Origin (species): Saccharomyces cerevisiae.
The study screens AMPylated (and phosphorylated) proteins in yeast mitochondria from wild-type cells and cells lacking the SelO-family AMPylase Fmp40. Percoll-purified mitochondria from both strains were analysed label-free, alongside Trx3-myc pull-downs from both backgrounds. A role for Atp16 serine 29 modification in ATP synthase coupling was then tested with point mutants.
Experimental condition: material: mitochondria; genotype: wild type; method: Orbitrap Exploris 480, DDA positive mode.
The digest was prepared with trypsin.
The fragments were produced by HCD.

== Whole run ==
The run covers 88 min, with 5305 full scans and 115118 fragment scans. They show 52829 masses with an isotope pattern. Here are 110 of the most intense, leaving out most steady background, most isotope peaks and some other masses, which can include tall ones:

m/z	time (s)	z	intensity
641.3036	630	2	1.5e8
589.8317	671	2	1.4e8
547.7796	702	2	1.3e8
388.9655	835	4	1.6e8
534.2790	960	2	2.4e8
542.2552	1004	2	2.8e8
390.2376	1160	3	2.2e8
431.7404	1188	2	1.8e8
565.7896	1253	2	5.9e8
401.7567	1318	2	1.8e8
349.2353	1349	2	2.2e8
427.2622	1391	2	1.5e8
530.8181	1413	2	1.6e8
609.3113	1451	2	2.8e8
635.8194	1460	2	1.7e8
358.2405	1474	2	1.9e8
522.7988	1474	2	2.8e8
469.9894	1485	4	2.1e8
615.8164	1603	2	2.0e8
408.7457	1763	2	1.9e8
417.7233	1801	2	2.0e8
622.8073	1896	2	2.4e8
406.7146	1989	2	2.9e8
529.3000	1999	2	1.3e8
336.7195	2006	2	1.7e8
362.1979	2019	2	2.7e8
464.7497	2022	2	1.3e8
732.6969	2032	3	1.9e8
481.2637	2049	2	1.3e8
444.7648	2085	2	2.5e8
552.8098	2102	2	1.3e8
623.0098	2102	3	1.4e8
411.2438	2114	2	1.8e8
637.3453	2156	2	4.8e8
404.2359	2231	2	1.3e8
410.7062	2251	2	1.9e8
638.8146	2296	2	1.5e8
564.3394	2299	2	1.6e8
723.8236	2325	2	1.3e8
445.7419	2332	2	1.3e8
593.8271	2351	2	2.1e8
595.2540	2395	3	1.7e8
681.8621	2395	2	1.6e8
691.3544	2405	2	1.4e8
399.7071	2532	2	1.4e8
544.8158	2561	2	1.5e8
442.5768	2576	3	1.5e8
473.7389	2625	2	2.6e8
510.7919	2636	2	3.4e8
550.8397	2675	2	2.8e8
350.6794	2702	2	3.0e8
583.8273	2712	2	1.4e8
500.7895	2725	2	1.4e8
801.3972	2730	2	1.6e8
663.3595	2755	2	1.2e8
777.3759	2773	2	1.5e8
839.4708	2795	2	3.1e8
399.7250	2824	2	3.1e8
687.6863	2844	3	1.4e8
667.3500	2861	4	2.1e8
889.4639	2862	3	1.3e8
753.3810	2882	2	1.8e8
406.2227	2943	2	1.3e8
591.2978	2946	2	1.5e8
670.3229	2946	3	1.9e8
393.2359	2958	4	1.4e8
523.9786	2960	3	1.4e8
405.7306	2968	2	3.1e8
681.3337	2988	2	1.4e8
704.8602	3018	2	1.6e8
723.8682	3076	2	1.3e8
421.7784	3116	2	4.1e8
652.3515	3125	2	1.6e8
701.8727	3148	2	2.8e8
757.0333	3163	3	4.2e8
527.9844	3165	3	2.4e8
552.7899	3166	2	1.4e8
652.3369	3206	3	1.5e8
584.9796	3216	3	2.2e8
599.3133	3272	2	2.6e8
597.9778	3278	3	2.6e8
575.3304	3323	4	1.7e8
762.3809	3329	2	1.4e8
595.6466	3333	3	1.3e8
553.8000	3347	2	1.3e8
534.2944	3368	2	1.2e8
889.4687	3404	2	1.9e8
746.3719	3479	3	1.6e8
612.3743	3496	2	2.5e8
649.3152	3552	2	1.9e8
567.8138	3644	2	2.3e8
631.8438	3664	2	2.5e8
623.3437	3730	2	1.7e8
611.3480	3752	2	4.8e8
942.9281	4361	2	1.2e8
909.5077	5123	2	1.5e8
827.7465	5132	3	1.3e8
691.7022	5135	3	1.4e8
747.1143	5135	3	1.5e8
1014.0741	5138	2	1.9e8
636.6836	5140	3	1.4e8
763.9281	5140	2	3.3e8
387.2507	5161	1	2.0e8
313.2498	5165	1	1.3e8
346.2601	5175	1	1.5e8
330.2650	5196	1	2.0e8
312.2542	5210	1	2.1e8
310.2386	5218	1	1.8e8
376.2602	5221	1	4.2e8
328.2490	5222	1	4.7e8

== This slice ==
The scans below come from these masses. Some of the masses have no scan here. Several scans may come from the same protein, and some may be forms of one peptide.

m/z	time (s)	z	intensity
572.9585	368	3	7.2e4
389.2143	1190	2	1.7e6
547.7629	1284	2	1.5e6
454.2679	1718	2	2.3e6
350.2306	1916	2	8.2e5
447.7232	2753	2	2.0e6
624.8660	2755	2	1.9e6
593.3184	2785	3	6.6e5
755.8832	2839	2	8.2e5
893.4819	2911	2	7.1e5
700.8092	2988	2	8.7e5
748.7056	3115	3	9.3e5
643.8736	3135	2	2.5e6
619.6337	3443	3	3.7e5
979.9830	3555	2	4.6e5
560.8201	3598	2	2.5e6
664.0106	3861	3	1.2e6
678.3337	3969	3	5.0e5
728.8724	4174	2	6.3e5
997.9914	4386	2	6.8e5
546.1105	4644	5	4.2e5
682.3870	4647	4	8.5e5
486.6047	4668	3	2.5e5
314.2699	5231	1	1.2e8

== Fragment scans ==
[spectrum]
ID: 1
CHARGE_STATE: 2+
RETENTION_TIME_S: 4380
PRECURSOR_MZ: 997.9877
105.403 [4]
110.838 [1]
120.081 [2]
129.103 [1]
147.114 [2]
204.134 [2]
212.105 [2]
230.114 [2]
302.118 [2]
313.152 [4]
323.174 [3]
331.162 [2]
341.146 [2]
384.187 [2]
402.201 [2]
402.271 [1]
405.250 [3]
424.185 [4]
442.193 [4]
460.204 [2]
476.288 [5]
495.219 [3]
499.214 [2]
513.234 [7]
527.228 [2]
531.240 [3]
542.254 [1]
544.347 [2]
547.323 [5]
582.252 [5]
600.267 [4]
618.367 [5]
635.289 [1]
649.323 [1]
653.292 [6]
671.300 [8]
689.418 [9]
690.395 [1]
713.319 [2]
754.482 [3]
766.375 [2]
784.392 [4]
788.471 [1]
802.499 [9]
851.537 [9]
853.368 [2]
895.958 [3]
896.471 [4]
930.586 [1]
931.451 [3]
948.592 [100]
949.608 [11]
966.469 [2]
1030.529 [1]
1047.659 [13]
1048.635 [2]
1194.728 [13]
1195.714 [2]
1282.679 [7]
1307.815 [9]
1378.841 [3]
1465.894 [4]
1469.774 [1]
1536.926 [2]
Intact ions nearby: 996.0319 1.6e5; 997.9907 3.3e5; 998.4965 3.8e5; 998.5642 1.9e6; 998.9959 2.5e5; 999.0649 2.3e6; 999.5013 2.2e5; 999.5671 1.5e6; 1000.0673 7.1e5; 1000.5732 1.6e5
Candidate: M[+15.9949]GPPQWPFSTQYELIGK
Probability correct: 90%
Assigned peaks: 120.081 = imm. F, 129.103 = y1-H2O, 147.114 = y1, 204.134 = y2, 302.118 = b3, 527.228 = b5, 713.319 = b6, 895.958 = y15++, 1282.679 = y11

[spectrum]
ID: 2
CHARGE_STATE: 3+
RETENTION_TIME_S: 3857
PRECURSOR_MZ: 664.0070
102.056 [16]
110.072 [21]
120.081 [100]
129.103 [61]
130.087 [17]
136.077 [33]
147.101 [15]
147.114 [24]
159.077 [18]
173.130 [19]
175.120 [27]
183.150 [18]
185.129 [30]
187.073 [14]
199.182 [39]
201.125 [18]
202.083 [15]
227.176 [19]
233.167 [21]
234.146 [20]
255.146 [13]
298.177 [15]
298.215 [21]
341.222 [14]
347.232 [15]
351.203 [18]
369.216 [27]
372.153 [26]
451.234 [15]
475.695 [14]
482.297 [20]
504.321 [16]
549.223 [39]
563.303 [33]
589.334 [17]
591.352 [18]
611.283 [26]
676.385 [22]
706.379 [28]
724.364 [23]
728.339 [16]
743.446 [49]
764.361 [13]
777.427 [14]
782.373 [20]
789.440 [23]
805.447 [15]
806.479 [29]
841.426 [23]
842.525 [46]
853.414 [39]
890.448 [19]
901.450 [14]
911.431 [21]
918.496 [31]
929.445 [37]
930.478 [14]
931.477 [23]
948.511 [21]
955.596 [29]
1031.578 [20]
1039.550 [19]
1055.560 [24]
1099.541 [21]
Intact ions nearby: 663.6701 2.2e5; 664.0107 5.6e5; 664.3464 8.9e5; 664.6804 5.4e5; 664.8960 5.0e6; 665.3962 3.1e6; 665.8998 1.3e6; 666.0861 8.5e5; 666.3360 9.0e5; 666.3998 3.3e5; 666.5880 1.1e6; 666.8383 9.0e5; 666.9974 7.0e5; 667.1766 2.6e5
Candidate: ISLDHESFLGNTLSEISK
Probability correct: 90%
Assigned peaks: 102.056 = imm. E, 110.072 = imm. H, 120.081 = imm. F, 129.103 = y1-H2O, 130.087 = y1-NH3, 147.114 = y1, 173.130 = a2, 201.125 = b2, 234.146 = y2, 347.232 = y3, 563.303 = y5, 676.385 = y6, 764.361 = b7-H2O, 777.427 = y7, 782.373 = b7, 901.450 = a8, 911.431 = b8-H2O, 929.445 = b8, 930.478 = y9-H2O, 931.477 = y9-NH3, 948.511 = y9, 1099.541 = b10
Likely co-fragmented peptide: LALLESLGATVNK, charge 2, m/z 664.90; its peaks: 185.129 = b2, 298.215 = b3, 589.334 = y6, 918.496 = y9, 1031.578 = y10

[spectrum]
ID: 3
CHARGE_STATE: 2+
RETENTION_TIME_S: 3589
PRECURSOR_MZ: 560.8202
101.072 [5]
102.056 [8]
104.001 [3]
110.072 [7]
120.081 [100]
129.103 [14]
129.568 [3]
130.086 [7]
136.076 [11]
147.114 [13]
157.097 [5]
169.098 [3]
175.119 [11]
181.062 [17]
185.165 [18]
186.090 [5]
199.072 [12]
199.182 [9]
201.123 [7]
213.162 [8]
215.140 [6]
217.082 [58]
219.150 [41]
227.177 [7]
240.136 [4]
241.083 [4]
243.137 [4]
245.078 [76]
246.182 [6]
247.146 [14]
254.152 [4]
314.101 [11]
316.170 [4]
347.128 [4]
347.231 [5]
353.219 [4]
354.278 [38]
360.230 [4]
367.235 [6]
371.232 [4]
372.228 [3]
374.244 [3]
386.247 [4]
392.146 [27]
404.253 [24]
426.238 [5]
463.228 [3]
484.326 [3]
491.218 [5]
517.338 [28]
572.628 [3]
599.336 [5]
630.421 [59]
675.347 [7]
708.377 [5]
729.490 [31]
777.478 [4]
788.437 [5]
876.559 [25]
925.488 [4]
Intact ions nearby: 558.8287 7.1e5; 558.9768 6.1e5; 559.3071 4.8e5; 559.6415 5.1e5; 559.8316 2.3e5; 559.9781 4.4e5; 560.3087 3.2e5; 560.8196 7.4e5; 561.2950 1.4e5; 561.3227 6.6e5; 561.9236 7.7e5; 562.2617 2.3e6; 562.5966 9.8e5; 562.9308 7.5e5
Candidate: DEFVILGTVK
Probability correct: 99%
Assigned peaks: 102.056 = imm. E, 120.081 = imm. F, 129.103 = y1-H2O, 130.086 = y1-NH3, 147.114 = y1, 185.165 = internal VI-CO, 199.182 = internal IL-CO, 201.123 = internal TV, 213.162 = internal VI, 217.082 = a2, 219.150 = internal FV-CO, 227.177 = internal IL, 245.078 = b2, 246.182 = y2, 247.146 = internal FV, 347.231 = y3, 360.230 = internal FVI, 371.232 = internal LGTV, 386.247 = y4-H2O, 392.146 = b3, 404.253 = y4, 491.218 = b4, 517.338 = y5, 630.421 = y6, 729.490 = y7, 876.559 = y8

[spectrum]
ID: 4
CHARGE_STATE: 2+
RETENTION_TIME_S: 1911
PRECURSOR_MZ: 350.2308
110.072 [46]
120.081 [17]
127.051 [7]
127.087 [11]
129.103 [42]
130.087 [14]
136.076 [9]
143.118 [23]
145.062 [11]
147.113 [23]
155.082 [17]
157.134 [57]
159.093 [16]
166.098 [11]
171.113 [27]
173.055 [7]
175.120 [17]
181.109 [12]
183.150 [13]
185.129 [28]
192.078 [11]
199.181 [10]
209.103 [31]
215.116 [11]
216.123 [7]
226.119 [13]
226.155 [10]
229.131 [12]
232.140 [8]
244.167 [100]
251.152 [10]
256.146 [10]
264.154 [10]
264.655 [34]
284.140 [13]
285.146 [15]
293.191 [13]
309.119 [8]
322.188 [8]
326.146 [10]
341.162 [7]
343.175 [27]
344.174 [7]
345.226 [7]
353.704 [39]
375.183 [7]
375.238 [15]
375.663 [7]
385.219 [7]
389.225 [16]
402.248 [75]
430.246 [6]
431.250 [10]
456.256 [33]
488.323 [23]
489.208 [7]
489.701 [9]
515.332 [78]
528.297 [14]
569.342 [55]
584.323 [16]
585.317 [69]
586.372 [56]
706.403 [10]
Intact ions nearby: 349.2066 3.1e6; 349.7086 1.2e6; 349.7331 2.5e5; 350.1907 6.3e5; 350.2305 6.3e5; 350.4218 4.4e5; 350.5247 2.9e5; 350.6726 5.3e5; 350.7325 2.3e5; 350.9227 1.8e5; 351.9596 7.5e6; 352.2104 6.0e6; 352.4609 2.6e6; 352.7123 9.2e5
Candidate: LAIGIGR
Probability correct: 99%
Assigned peaks: 157.134 = a2, 175.120 = y1, 185.129 = b2, 215.116 = y2-NH3, 232.140 = y2, 345.226 = y3, 385.219 = y4-NH3, 402.248 = y4, 515.332 = y5, 569.342 = y6-NH3, 586.372 = y6

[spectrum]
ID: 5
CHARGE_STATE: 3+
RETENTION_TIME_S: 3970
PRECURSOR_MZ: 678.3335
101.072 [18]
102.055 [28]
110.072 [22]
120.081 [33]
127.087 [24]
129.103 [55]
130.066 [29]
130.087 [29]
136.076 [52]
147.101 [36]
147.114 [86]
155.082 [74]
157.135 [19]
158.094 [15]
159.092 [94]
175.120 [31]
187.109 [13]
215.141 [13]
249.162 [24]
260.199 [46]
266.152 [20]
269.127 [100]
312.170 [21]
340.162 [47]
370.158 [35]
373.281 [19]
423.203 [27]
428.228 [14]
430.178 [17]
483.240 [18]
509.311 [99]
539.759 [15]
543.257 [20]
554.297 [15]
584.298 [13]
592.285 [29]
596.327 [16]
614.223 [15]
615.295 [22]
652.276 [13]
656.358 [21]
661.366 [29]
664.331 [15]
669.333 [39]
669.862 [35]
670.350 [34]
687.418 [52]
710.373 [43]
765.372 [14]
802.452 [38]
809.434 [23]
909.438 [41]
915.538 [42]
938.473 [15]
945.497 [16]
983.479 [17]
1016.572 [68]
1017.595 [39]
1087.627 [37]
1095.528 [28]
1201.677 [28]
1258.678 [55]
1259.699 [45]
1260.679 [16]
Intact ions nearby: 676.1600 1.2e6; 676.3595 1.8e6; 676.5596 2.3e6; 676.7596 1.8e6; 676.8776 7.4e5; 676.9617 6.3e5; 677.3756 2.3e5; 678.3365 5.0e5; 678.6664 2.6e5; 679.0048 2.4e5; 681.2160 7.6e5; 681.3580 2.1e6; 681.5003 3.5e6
Candidate: THMIINVEWGSFDNELK
Probability correct: 99%
Assigned peaks: 102.055 = imm. E, 110.072 = imm. H, 120.081 = imm. F, 129.103 = y1-H2O, 130.087 = y1-NH3, 147.114 = y1, 159.092 = imm. W, 260.199 = y2, 370.158 = b3, 483.240 = b4, 539.759 = y9-NH3++, 596.327 = b5, 710.373 = b6, 765.372 = y6, 809.434 = b7, 909.438 = y8, 938.473 = b8, 1095.528 = y9

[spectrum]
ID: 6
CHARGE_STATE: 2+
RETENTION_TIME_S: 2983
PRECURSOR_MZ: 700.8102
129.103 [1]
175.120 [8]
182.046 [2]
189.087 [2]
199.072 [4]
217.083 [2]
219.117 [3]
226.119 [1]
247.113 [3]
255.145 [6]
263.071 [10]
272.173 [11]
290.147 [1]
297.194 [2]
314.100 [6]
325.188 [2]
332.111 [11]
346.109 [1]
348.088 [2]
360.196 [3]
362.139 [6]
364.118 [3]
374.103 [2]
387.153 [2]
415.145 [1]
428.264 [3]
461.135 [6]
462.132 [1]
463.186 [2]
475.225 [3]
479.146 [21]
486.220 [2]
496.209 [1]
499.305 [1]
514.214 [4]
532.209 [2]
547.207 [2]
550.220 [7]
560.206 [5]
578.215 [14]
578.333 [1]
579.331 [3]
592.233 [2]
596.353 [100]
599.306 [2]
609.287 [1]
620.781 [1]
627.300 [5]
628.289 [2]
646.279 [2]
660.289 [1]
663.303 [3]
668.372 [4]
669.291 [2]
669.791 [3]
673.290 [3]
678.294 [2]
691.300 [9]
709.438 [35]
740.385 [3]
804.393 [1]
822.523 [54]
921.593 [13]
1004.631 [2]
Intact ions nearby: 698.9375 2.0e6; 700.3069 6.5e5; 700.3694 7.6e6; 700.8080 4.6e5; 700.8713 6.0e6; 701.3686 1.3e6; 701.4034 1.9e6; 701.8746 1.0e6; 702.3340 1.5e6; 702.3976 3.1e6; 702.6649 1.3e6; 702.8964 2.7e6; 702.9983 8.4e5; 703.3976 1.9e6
Candidate: none found
Several fragments fit a peptide of similar m/z: DTDM[+15.9949]VLIPAGVPR, charge 2, m/z 700.37; its peaks: 175.120 = y1, 217.083 = b2, 272.173 = y2, 332.111 = b3, 428.264 = y4, 479.146 = b4, 578.215 = b5, 596.353 = y6, 691.300 = b6, 709.438 = y7, 822.523 = y8, 921.593 = y9

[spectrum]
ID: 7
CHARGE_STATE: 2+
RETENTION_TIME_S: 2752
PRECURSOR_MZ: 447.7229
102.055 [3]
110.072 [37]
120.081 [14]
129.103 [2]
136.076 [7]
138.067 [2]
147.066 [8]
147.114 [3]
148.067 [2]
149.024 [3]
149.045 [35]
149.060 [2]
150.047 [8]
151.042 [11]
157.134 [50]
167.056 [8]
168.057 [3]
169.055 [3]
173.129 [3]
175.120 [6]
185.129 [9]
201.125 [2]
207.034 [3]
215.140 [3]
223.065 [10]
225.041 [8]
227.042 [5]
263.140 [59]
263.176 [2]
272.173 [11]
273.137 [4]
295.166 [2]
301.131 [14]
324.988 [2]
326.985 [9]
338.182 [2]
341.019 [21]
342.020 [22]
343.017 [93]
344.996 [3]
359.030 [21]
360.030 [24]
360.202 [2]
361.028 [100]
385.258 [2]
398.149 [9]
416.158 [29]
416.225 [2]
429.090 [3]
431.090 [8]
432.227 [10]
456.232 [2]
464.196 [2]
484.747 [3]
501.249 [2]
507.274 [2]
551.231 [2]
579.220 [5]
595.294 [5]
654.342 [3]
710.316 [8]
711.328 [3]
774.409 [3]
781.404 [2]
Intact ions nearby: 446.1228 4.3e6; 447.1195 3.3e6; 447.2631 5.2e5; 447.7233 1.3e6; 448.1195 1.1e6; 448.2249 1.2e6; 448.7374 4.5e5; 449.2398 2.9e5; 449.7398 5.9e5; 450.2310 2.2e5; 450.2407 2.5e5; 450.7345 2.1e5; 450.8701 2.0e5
Candidate: ALDYHYL
Probability correct: 95%
Assigned peaks: 110.072 = imm. H, 136.076 = imm. Y, 157.134 = a2, 185.129 = b2, 295.166 = y2, 432.227 = y3, 595.294 = y4, 710.316 = y5

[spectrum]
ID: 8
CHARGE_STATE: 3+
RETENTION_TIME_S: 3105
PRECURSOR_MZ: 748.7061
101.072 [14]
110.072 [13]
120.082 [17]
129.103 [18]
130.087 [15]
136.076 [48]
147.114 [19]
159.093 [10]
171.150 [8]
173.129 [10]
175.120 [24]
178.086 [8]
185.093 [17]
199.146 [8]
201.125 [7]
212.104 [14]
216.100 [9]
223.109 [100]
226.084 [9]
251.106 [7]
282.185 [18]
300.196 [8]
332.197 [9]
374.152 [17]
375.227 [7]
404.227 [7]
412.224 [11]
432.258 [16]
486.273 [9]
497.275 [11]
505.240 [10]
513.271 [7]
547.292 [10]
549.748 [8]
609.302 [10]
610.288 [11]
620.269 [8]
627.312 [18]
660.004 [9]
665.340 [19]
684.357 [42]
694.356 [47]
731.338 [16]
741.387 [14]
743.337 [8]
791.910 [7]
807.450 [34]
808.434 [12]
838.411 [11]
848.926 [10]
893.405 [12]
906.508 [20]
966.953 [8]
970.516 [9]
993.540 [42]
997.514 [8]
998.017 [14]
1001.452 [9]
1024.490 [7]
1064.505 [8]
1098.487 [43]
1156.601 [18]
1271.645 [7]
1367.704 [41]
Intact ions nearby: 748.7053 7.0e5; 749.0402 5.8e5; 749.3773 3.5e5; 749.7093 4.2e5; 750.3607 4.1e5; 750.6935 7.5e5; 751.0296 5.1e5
Candidate: SYPSLNTNPNYSVIFDKER
Probability correct: 99%
Assigned peaks: 120.082 = imm. F, 136.076 = imm. Y, 173.129 = internal SL-CO, 175.120 = y1, 185.093 = internal PS, 201.125 = internal SL, 212.104 = internal NP, 216.100 = internal NT, 223.109 = a2, 251.106 = b2, 282.185 = internal SVI-H2O, 300.196 = internal SVI, 404.227 = y6++, 412.224 = internal PSLN, 432.258 = y3, 497.275 = y8++, 513.271 = internal PSLNT, 547.292 = y4, 627.312 = y10-NH3++, 665.340 = y17+++, 684.357 = y11++, 694.356 = y5, 741.387 = y12++, 791.910 = y13++, 807.450 = y6, 848.926 = y14++, 906.508 = y7, 993.540 = y8, 997.514 = y17++, 998.017 = y17++ M+1, 1156.601 = y9, 1367.704 = y11

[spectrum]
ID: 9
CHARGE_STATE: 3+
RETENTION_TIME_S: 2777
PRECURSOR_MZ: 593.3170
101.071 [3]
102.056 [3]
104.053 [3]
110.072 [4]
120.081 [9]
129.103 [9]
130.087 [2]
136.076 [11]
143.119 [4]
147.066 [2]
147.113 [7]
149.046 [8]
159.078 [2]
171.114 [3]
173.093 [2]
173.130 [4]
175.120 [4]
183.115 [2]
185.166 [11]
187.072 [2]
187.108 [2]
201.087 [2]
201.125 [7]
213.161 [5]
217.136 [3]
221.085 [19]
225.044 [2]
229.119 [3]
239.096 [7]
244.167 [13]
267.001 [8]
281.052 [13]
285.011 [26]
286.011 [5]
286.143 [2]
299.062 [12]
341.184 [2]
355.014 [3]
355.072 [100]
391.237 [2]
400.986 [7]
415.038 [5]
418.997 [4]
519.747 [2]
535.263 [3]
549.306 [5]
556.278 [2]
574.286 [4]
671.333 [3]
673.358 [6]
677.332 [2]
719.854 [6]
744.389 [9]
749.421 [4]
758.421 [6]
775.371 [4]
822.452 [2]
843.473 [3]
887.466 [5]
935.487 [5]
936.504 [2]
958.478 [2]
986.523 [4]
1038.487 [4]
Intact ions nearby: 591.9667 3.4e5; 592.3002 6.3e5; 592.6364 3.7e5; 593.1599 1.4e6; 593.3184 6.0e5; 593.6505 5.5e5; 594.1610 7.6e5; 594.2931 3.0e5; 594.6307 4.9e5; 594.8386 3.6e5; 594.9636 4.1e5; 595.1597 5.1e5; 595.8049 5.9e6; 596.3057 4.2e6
Candidate: KADATSVAVDASISAFPK
Probability correct: 99%
Assigned peaks: 120.081 = imm. F, 129.103 = y1-H2O, 130.087 = y1-NH3, 147.113 = y1, 183.115 = b2-NH3, 244.167 = y2, 391.237 = y3, 549.306 = y5, 556.278 = b6-H2O, 574.286 = b6, 673.358 = b7, 744.389 = b8, 749.421 = y7, 935.487 = y9, 958.478 = b10

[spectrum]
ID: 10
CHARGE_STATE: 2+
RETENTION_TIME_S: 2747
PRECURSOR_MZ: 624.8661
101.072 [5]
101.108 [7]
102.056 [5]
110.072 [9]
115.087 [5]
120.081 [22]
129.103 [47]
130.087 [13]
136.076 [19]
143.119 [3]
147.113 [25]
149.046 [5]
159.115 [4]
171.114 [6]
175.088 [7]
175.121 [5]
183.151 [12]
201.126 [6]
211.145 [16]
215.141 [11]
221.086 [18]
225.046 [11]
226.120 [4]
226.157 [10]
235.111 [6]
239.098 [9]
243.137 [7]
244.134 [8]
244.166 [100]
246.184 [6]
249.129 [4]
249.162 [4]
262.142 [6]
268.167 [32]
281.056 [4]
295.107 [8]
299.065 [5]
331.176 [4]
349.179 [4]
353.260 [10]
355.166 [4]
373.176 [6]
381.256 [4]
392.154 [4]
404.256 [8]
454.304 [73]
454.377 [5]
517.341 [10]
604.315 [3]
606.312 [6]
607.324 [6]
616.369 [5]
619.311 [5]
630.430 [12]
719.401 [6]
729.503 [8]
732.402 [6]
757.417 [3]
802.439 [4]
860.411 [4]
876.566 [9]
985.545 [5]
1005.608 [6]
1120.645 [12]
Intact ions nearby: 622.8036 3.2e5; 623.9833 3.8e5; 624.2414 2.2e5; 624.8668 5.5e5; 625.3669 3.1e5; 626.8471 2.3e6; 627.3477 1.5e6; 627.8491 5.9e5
Against scan 3, the neutral mass is about 128.09 Da heavier. The peaks in common include scan 3's y1, y2, y4, y5, y6, y7 and y8. Moved by the same mass: that scan's b2 to 373.176 (b3 here), b4 to 619.311 (b5 here).
Candidate: KDEFVILGTVK
Probability correct: 99%
Assigned peaks: 101.108 = a1, 102.056 = imm. E, 120.081 = imm. F, 129.103 = y1-H2O, 130.087 = y1-NH3, 147.113 = y1, 226.120 = b2-H2O, 244.134 = b2, 246.184 = y2, 355.166 = b3-H2O, 373.176 = b3, 404.256 = y4, 517.341 = y5, 616.369 = prec-NH3++, 619.311 = b5, 630.430 = y6, 729.503 = y7, 732.402 = b6, 876.566 = y8, 985.545 = b9-H2O, 1005.608 = y9, 1120.645 = y10

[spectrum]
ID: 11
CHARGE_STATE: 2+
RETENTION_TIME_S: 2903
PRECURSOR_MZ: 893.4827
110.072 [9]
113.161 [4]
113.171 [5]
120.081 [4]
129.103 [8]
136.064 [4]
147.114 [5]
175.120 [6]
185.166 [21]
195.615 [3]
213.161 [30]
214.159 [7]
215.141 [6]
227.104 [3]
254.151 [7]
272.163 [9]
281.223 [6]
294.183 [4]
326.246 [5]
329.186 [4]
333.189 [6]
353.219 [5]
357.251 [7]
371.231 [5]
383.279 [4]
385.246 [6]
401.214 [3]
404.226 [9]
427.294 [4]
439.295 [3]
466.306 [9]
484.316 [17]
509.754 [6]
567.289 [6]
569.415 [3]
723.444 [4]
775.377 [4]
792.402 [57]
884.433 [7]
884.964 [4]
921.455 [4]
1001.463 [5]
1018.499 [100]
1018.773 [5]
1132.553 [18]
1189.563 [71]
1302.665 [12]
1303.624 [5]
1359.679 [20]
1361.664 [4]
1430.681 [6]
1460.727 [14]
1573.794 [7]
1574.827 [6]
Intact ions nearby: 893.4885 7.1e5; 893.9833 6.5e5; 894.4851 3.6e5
Candidate: LVLTGIGNPEPQYAGTR
Probability correct: 99%
Assigned peaks: 175.120 = y1, 185.166 = a2, 213.161 = b2, 215.141 = internal LT, 227.104 = internal PE, 254.151 = internal LTG-H2O, 272.163 = internal LTG, 326.246 = b3, 329.186 = internal TGIG, 333.189 = y3, 371.231 = internal VLTG, 385.246 = internal LTGI, 404.226 = y4, 427.294 = b4, 466.306 = b5-H2O, 484.316 = b5, 509.754 = y9++, 567.289 = y5, 775.377 = y7-NH3, 792.402 = y7, 884.964 = prec-NH3++, 921.455 = y8, 1001.463 = y9-NH3, 1018.499 = y9, 1132.553 = y10, 1189.563 = y11, 1302.665 = y12, 1359.679 = y13, 1460.727 = y14, 1573.794 = y15

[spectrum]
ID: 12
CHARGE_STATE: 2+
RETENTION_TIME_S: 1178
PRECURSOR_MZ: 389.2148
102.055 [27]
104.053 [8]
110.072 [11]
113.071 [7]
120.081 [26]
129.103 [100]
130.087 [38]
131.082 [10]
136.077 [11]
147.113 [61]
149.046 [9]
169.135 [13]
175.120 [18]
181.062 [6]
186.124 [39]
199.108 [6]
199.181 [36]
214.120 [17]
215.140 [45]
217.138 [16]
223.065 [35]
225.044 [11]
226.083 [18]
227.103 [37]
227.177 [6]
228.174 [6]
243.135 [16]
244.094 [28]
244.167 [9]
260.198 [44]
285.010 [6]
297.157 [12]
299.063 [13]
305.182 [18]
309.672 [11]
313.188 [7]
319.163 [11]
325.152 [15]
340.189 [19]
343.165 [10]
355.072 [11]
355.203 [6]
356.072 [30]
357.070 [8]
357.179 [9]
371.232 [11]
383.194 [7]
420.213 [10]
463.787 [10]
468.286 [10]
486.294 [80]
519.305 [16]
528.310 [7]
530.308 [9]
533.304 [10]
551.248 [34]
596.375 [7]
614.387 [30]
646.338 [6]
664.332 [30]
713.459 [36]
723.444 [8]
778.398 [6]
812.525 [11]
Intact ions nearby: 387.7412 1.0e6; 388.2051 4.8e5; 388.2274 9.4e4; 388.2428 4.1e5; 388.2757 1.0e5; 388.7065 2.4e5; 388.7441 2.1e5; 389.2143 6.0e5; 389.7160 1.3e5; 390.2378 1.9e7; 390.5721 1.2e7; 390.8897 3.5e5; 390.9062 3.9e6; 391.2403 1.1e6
Candidate: LLMDGTK
Probability correct: 98%
Assigned peaks: 104.053 = imm. M, 129.103 = y1-H2O, 130.087 = y1-NH3, 147.113 = y1, 199.181 = a2, 227.177 = b2, 305.182 = y3, 420.213 = y4, 551.248 = y5, 664.332 = y6

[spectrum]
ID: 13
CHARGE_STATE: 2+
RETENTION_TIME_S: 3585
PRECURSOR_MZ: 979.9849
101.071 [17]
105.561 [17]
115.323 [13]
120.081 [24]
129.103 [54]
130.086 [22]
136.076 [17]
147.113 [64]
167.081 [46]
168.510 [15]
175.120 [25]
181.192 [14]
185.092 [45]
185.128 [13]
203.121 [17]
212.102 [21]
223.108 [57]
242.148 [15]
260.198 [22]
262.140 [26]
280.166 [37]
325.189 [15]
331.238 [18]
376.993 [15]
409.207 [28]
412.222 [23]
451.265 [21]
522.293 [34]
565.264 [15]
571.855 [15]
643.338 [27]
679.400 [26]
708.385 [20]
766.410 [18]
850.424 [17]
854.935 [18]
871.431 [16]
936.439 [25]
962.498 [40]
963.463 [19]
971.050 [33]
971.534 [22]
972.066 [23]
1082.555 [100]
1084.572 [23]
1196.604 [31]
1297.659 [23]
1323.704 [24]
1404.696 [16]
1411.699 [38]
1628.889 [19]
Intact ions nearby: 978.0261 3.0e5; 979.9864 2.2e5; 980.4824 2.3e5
Compared with scan 8, the neutral mass is about 285.14 Da lighter. Moved by the same mass, divided by the ion's charge: scan 8's y3 to 147.113 (y1 here), y5 to 409.207 (y3 here), y8 to 708.385 (y6 here), y11 to 1082.555 (y9 here), y17++ to 854.935 (y15++ here).
Candidate: SYPSLNTNPNYSVIFDK
Probability correct: 99%
Assigned peaks: 120.081 = imm. F, 129.103 = y1-H2O, 130.086 = y1-NH3, 136.076 = imm. Y, 147.113 = y1, 223.108 = a2, 262.140 = y2, 409.207 = y3, 412.222 = internal PSLN, 522.293 = y4, 708.385 = y6, 854.935 = y15++, 1082.555 = y9, 1196.604 = y10, 1297.659 = y11, 1411.699 = y12

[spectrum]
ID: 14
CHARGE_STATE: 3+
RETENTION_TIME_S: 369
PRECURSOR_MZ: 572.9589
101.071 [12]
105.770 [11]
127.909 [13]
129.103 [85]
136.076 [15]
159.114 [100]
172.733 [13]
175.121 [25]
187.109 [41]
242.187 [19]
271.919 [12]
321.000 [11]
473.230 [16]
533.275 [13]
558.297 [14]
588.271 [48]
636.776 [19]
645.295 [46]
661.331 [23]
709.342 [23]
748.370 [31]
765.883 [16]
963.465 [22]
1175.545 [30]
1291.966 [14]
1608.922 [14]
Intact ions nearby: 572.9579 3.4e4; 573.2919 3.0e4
Candidate: SVLKNPDSQSQDKDR
Probability correct: 99%
Assigned peaks: 101.071 = imm. Q, 159.114 = a2, 175.121 = y1, 187.109 = b2, 242.187 = internal LK, 473.230 = y8-H2O++, 533.275 = y4, 588.271 = y10++, 636.776 = y11-NH3++, 645.295 = y11++, 661.331 = y5, 709.342 = y12++, 748.370 = y6, 765.883 = y13++, 963.465 = y8, 1175.545 = y10

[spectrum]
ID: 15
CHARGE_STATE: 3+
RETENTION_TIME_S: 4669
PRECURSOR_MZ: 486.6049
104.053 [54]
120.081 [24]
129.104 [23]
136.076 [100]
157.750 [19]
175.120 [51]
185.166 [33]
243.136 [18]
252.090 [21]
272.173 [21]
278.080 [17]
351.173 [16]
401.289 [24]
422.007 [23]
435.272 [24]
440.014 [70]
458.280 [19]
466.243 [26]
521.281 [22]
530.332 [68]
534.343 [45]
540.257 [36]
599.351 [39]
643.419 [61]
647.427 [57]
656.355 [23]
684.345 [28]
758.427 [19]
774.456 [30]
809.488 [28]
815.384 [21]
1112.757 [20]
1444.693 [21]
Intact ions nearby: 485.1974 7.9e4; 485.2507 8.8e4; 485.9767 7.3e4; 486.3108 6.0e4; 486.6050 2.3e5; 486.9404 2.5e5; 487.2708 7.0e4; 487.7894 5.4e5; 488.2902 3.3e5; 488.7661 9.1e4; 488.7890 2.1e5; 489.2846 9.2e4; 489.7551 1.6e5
Candidate: HNVGLYMLELLR
Probability correct: 99%
Assigned peaks: 104.053 = imm. M, 136.076 = imm. Y, 175.120 = y1, 243.136 = internal LE, 351.173 = b3, 401.289 = y3, 521.281 = b5, 530.332 = y4, 643.419 = y5, 656.355 = a6, 684.345 = b6, 774.456 = y6, 815.384 = b7

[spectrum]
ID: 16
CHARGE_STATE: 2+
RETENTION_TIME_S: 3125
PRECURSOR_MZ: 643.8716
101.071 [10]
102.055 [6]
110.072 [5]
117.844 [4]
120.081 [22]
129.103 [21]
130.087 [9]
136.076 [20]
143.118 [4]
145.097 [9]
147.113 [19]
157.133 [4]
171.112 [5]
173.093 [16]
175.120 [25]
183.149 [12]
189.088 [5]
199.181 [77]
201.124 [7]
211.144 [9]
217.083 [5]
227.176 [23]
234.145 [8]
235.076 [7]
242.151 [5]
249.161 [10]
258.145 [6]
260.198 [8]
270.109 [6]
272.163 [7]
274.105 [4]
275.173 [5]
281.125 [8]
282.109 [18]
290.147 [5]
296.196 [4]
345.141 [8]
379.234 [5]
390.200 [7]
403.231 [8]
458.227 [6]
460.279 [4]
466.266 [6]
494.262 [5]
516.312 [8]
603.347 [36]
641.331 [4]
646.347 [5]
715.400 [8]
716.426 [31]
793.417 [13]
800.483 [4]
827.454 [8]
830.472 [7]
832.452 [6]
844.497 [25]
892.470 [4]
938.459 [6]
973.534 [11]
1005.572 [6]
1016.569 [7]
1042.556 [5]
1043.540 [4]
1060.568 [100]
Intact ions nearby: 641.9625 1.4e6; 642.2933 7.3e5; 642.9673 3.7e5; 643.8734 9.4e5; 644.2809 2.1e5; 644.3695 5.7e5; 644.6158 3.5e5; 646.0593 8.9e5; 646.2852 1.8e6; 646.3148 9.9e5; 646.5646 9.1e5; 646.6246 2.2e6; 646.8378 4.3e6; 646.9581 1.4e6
Candidate: LISEQLSIIDR
Probability correct: 99%
Assigned peaks: 101.071 = imm. Q, 102.055 = imm. E, 175.120 = y1, 189.088 = internal SE-CO, 199.181 = a2, 201.124 = internal IS, 217.083 = internal SE, 227.176 = b2, 242.151 = internal QL, 290.147 = y2, 296.196 = b3-H2O, 345.141 = internal SEQ, 403.231 = y3, 458.227 = internal ISEQ, 516.312 = y4, 603.347 = y5, 716.426 = y6, 844.497 = y7, 973.534 = y8, 1042.556 = y9-H2O, 1043.540 = y9-NH3, 1060.568 = y9

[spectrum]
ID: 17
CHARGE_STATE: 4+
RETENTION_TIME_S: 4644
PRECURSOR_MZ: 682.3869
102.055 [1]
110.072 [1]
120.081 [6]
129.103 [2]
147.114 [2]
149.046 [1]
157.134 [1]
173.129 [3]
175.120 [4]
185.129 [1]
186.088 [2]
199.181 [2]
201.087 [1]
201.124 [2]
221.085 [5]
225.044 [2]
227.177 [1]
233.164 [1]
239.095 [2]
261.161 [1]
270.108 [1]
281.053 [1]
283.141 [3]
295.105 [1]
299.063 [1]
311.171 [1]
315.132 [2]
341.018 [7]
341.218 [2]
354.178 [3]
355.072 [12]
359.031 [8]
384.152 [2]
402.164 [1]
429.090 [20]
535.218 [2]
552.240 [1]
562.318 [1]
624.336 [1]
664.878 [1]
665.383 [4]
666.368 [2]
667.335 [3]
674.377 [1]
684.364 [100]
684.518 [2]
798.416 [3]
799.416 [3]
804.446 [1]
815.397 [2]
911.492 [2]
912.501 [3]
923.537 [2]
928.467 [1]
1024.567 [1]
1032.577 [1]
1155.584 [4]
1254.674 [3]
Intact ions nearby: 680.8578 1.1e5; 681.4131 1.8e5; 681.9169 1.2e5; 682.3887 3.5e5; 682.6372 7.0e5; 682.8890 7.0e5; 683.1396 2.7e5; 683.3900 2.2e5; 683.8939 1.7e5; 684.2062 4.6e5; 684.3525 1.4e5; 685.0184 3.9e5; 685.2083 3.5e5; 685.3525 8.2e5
Candidate: SLRPETNILFLNPSLNLLEHLHR
Probability correct: 90%
Assigned peaks: 102.055 = imm. E, 110.072 = imm. H, 120.081 = imm. F, 173.129 = a2, 175.120 = y1, 199.181 = internal IL-CO, 201.124 = b2, 227.177 = internal IL, 233.164 = internal LF-CO, 261.161 = internal LF, 341.218 = internal NIL, 562.318 = y4, 664.878 = y11++, 666.368 = b6-H2O, 667.335 = b6-NH3, 684.364 = b6, 798.416 = b7, 804.446 = y6, 911.492 = b8, 1024.567 = b9, 1254.674 = y21-H2O++

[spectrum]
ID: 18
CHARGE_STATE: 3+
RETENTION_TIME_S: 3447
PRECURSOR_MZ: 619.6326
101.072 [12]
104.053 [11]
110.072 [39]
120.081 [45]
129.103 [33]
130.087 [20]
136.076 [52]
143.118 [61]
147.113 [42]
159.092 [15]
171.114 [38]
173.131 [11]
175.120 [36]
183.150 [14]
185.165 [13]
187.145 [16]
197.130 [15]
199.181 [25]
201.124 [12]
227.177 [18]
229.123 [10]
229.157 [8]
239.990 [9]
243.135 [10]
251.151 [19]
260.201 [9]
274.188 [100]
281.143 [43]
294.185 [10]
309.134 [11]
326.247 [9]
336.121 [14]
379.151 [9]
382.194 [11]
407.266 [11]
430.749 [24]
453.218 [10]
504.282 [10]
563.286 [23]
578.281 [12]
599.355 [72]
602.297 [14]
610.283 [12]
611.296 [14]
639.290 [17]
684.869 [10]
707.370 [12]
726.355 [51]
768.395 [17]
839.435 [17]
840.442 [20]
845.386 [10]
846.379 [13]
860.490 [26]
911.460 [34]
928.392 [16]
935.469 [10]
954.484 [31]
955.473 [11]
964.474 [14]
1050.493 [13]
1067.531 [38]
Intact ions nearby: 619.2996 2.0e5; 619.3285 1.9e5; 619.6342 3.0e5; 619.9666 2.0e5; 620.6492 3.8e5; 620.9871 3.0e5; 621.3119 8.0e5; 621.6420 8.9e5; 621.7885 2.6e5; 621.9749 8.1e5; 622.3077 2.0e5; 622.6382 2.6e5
Candidate: LHMYNDATALYGDMLK selected as M+1
Probability correct: 90%
Assigned peaks: 104.053 = imm. M, 110.072 = imm. H, 129.103 = y1-H2O, 130.087 = y1-NH3, 136.076 = imm. Y, 147.113 = y1, 251.151 = b2, 260.201 = y2, 336.121 = internal YGD, 379.151 = b6-NH3++, 382.194 = b3, 563.286 = y5, 726.355 = y6, 839.435 = y7, 840.442 = y7 M+1, 846.379 = b15-H2O++, 928.392 = b8-H2O

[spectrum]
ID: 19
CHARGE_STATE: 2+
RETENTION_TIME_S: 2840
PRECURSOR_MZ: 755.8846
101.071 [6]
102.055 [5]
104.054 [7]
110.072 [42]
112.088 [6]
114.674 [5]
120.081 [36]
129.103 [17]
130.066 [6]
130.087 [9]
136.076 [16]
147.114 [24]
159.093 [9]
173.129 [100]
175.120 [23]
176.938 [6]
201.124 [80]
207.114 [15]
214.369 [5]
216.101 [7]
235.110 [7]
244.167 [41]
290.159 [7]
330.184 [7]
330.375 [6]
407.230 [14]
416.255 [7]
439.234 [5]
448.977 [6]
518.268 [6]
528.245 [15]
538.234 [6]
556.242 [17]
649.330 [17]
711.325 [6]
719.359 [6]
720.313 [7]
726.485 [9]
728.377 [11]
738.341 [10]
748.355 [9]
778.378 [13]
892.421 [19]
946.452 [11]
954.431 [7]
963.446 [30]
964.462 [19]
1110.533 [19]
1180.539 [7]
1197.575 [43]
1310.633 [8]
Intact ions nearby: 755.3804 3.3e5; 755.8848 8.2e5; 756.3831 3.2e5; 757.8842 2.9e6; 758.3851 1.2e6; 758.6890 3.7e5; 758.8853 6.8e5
Candidate: SIISFANENQYPK
Probability correct: 99%
Assigned peaks: 101.071 = imm. Q, 102.055 = imm. E, 120.081 = imm. F, 129.103 = y1-H2O, 130.087 = y1-NH3, 136.076 = imm. Y, 147.114 = y1, 173.129 = a2, 201.124 = b2, 207.114 = internal SF-CO, 235.110 = internal SF, 244.167 = y2, 407.230 = y3, 518.268 = y4-NH3, 649.330 = y5, 778.378 = y6, 892.421 = y7, 963.446 = y8, 1110.533 = y9, 1180.539 = y10-NH3, 1197.575 = y10, 1310.633 = y11

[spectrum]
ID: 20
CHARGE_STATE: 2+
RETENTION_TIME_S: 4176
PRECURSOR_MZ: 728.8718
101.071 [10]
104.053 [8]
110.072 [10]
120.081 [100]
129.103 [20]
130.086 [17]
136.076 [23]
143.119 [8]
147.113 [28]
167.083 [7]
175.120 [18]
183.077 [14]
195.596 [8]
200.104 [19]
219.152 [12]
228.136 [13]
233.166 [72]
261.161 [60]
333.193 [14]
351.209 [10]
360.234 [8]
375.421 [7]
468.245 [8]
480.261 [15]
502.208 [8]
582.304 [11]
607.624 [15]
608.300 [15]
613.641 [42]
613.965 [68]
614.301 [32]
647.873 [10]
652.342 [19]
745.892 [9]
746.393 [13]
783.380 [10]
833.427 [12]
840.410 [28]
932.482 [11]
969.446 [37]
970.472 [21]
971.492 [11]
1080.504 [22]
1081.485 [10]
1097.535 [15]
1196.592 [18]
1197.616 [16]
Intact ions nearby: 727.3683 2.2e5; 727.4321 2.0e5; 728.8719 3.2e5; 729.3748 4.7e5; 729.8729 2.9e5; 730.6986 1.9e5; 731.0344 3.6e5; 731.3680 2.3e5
Candidate: IFVQEGMATFWK
Probability correct: 99%
Assigned peaks: 101.071 = imm. Q, 104.053 = imm. M, 120.081 = imm. F, 129.103 = y1-H2O, 130.086 = y1-NH3, 147.113 = y1, 228.136 = internal VQ, 233.166 = a2, 261.161 = b2, 333.193 = y2, 360.234 = b3, 480.261 = y3, 652.342 = y5, 783.380 = y6, 840.410 = y7, 969.446 = y8, 1196.592 = y10

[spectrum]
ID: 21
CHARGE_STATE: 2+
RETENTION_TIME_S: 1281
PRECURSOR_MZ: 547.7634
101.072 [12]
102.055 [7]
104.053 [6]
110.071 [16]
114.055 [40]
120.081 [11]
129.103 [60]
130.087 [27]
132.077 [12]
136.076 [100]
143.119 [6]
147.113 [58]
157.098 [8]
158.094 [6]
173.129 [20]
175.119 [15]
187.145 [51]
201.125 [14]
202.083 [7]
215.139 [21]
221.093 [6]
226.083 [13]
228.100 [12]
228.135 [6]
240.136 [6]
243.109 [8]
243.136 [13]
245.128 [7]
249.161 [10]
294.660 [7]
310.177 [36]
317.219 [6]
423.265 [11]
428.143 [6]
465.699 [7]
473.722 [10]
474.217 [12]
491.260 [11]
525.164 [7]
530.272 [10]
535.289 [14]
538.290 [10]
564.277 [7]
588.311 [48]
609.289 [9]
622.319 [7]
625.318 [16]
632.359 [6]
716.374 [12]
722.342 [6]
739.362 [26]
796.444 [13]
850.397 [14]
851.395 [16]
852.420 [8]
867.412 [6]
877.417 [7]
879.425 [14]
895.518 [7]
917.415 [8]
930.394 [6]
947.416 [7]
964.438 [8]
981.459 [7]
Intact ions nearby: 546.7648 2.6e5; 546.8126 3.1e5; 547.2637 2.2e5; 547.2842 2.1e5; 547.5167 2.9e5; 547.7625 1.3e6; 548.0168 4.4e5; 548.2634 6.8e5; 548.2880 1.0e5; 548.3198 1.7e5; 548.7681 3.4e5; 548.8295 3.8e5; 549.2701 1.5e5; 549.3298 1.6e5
Candidate: [+42.0106]-ANQNSDLYK
Probability correct: 99%
Assigned peaks: 101.072 = imm. Q, 114.055 = b1, 129.103 = y1-H2O, 130.087 = y1-NH3, 136.076 = imm. Y, 147.113 = y1, 228.100 = b2, 310.177 = y2, 423.265 = y3, 538.290 = y4, 625.318 = y5, 722.342 = y6-NH3, 739.362 = y6, 850.397 = y7-NH3, 867.412 = y7, 930.394 = b8-H2O, 964.438 = y8-NH3, 981.459 = y8

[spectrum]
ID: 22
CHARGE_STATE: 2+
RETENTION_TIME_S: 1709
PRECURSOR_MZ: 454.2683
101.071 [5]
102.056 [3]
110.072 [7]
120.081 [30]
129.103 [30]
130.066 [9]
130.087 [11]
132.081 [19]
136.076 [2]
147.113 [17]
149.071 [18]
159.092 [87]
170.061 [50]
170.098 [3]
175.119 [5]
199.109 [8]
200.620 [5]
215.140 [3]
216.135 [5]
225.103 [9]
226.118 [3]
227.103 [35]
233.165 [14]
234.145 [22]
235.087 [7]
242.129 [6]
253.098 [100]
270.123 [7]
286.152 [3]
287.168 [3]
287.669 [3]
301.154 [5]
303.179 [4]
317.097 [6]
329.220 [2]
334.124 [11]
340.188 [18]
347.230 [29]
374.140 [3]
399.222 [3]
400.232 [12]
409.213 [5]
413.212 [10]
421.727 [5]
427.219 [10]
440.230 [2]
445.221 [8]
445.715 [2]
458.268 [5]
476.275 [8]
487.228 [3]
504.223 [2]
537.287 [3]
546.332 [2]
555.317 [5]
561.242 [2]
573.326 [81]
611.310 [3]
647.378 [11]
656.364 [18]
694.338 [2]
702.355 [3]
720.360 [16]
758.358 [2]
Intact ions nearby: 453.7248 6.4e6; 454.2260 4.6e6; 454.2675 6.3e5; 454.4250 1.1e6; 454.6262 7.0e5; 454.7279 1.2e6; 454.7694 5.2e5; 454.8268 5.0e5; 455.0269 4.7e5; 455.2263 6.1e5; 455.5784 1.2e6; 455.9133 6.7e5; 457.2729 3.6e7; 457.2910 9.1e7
Candidate: FITAQLSK
Probability correct: 99%
Assigned peaks: 101.071 = imm. Q, 120.081 = imm. F, 129.103 = y1-H2O, 130.087 = y1-NH3, 147.113 = y1, 216.135 = y2-H2O, 233.165 = a2, 234.145 = y2, 301.154 = internal TAQ, 329.220 = y3-H2O, 347.230 = y3, 458.268 = y4-NH3, 546.332 = y5, 647.378 = y6

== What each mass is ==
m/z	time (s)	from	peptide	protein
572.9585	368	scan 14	SVLKNPDSQSQDKDR	AIM46
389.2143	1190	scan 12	LLMDGTK	AIM46
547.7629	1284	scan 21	[+42.0106]-ANQNSDLYK	YFR045W (or a close relative)
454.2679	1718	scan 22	FITAQLSK	CBS2 (or a close relative)
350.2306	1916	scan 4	LAIGIGR	PTH1
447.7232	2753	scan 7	ALDYHYL	CBS2
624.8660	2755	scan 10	KDEFVILGTVK	AIM46
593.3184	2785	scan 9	KADATSVAVDASISAFPK	AIM46
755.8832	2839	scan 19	SIISFANENQYPK	YKL133C
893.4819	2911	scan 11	LVLTGIGNPEPQYAGTR	PTH1
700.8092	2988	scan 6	unassigned	-
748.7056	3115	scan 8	SYPSLNTNPNYSVIFDKER	CBS2
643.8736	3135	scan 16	LISEQLSIIDR	CBS2
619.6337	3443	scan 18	LHMYNDATALYGDMLK selected as M+1	YKL133C
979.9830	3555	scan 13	SYPSLNTNPNYSVIFDK	CBS2
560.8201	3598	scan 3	DEFVILGTVK	AIM46
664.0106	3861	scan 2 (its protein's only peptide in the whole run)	ISLDHESFLGNTLSEISK	FOL3 (rests on one peptide)
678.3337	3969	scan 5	THMIINVEWGSFDNELK	GLK1
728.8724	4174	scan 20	IFVQEGMATFWK	YFR045W (or a close relative)
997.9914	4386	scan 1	M[+15.9949]GPPQWPFSTQYELIGK	AIM46
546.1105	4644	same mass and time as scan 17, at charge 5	SLRPETNILFLNPSLNLLEHLHR	CBS2
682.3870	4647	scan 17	SLRPETNILFLNPSLNLLEHLHR	CBS2
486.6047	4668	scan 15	HNVGLYMLELLR	PTH1
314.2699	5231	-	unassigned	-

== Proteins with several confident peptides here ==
- Scans 1, 3, 9, 10, 12 and 14: 6 peptides of Altered inheritance of mitochondria protein 46, mitochondrial (AIM46, P38885). These scans cover residues 69-86, 88-104, 199-205, 207-221 and 265-275 of its 310 residues.
- Scans 4, 11 and 15: 3 peptides of Peptidyl-tRNA hydrolase (PTH1, P38876). These scans cover residues 7-35 and 139-145 of its 190 residues.
- Scans 7, 8, 13, 16, 17 and 22: 6 peptides of Cytochrome B translational activator CBS2 (CBS2, P14905). These scans cover residues 101-108, 112-134, 284-313 and 383-389 of its 389 residues. 1 of the peptides could also come from a close relative.
- Scans 18 and 19: 2 peptides of Protein MRG3-like (YKL133C, P36066). These scans cover residues 141-156 and 381-393 of its 463 residues.
- Scans 20 and 21: 2 peptides of Uncharacterized mitochondrial carrier YFR045W (YFR045W, P43617). These scans cover residues 2-10 and 265-276 of its 309 residues. Each could also come from a close relative.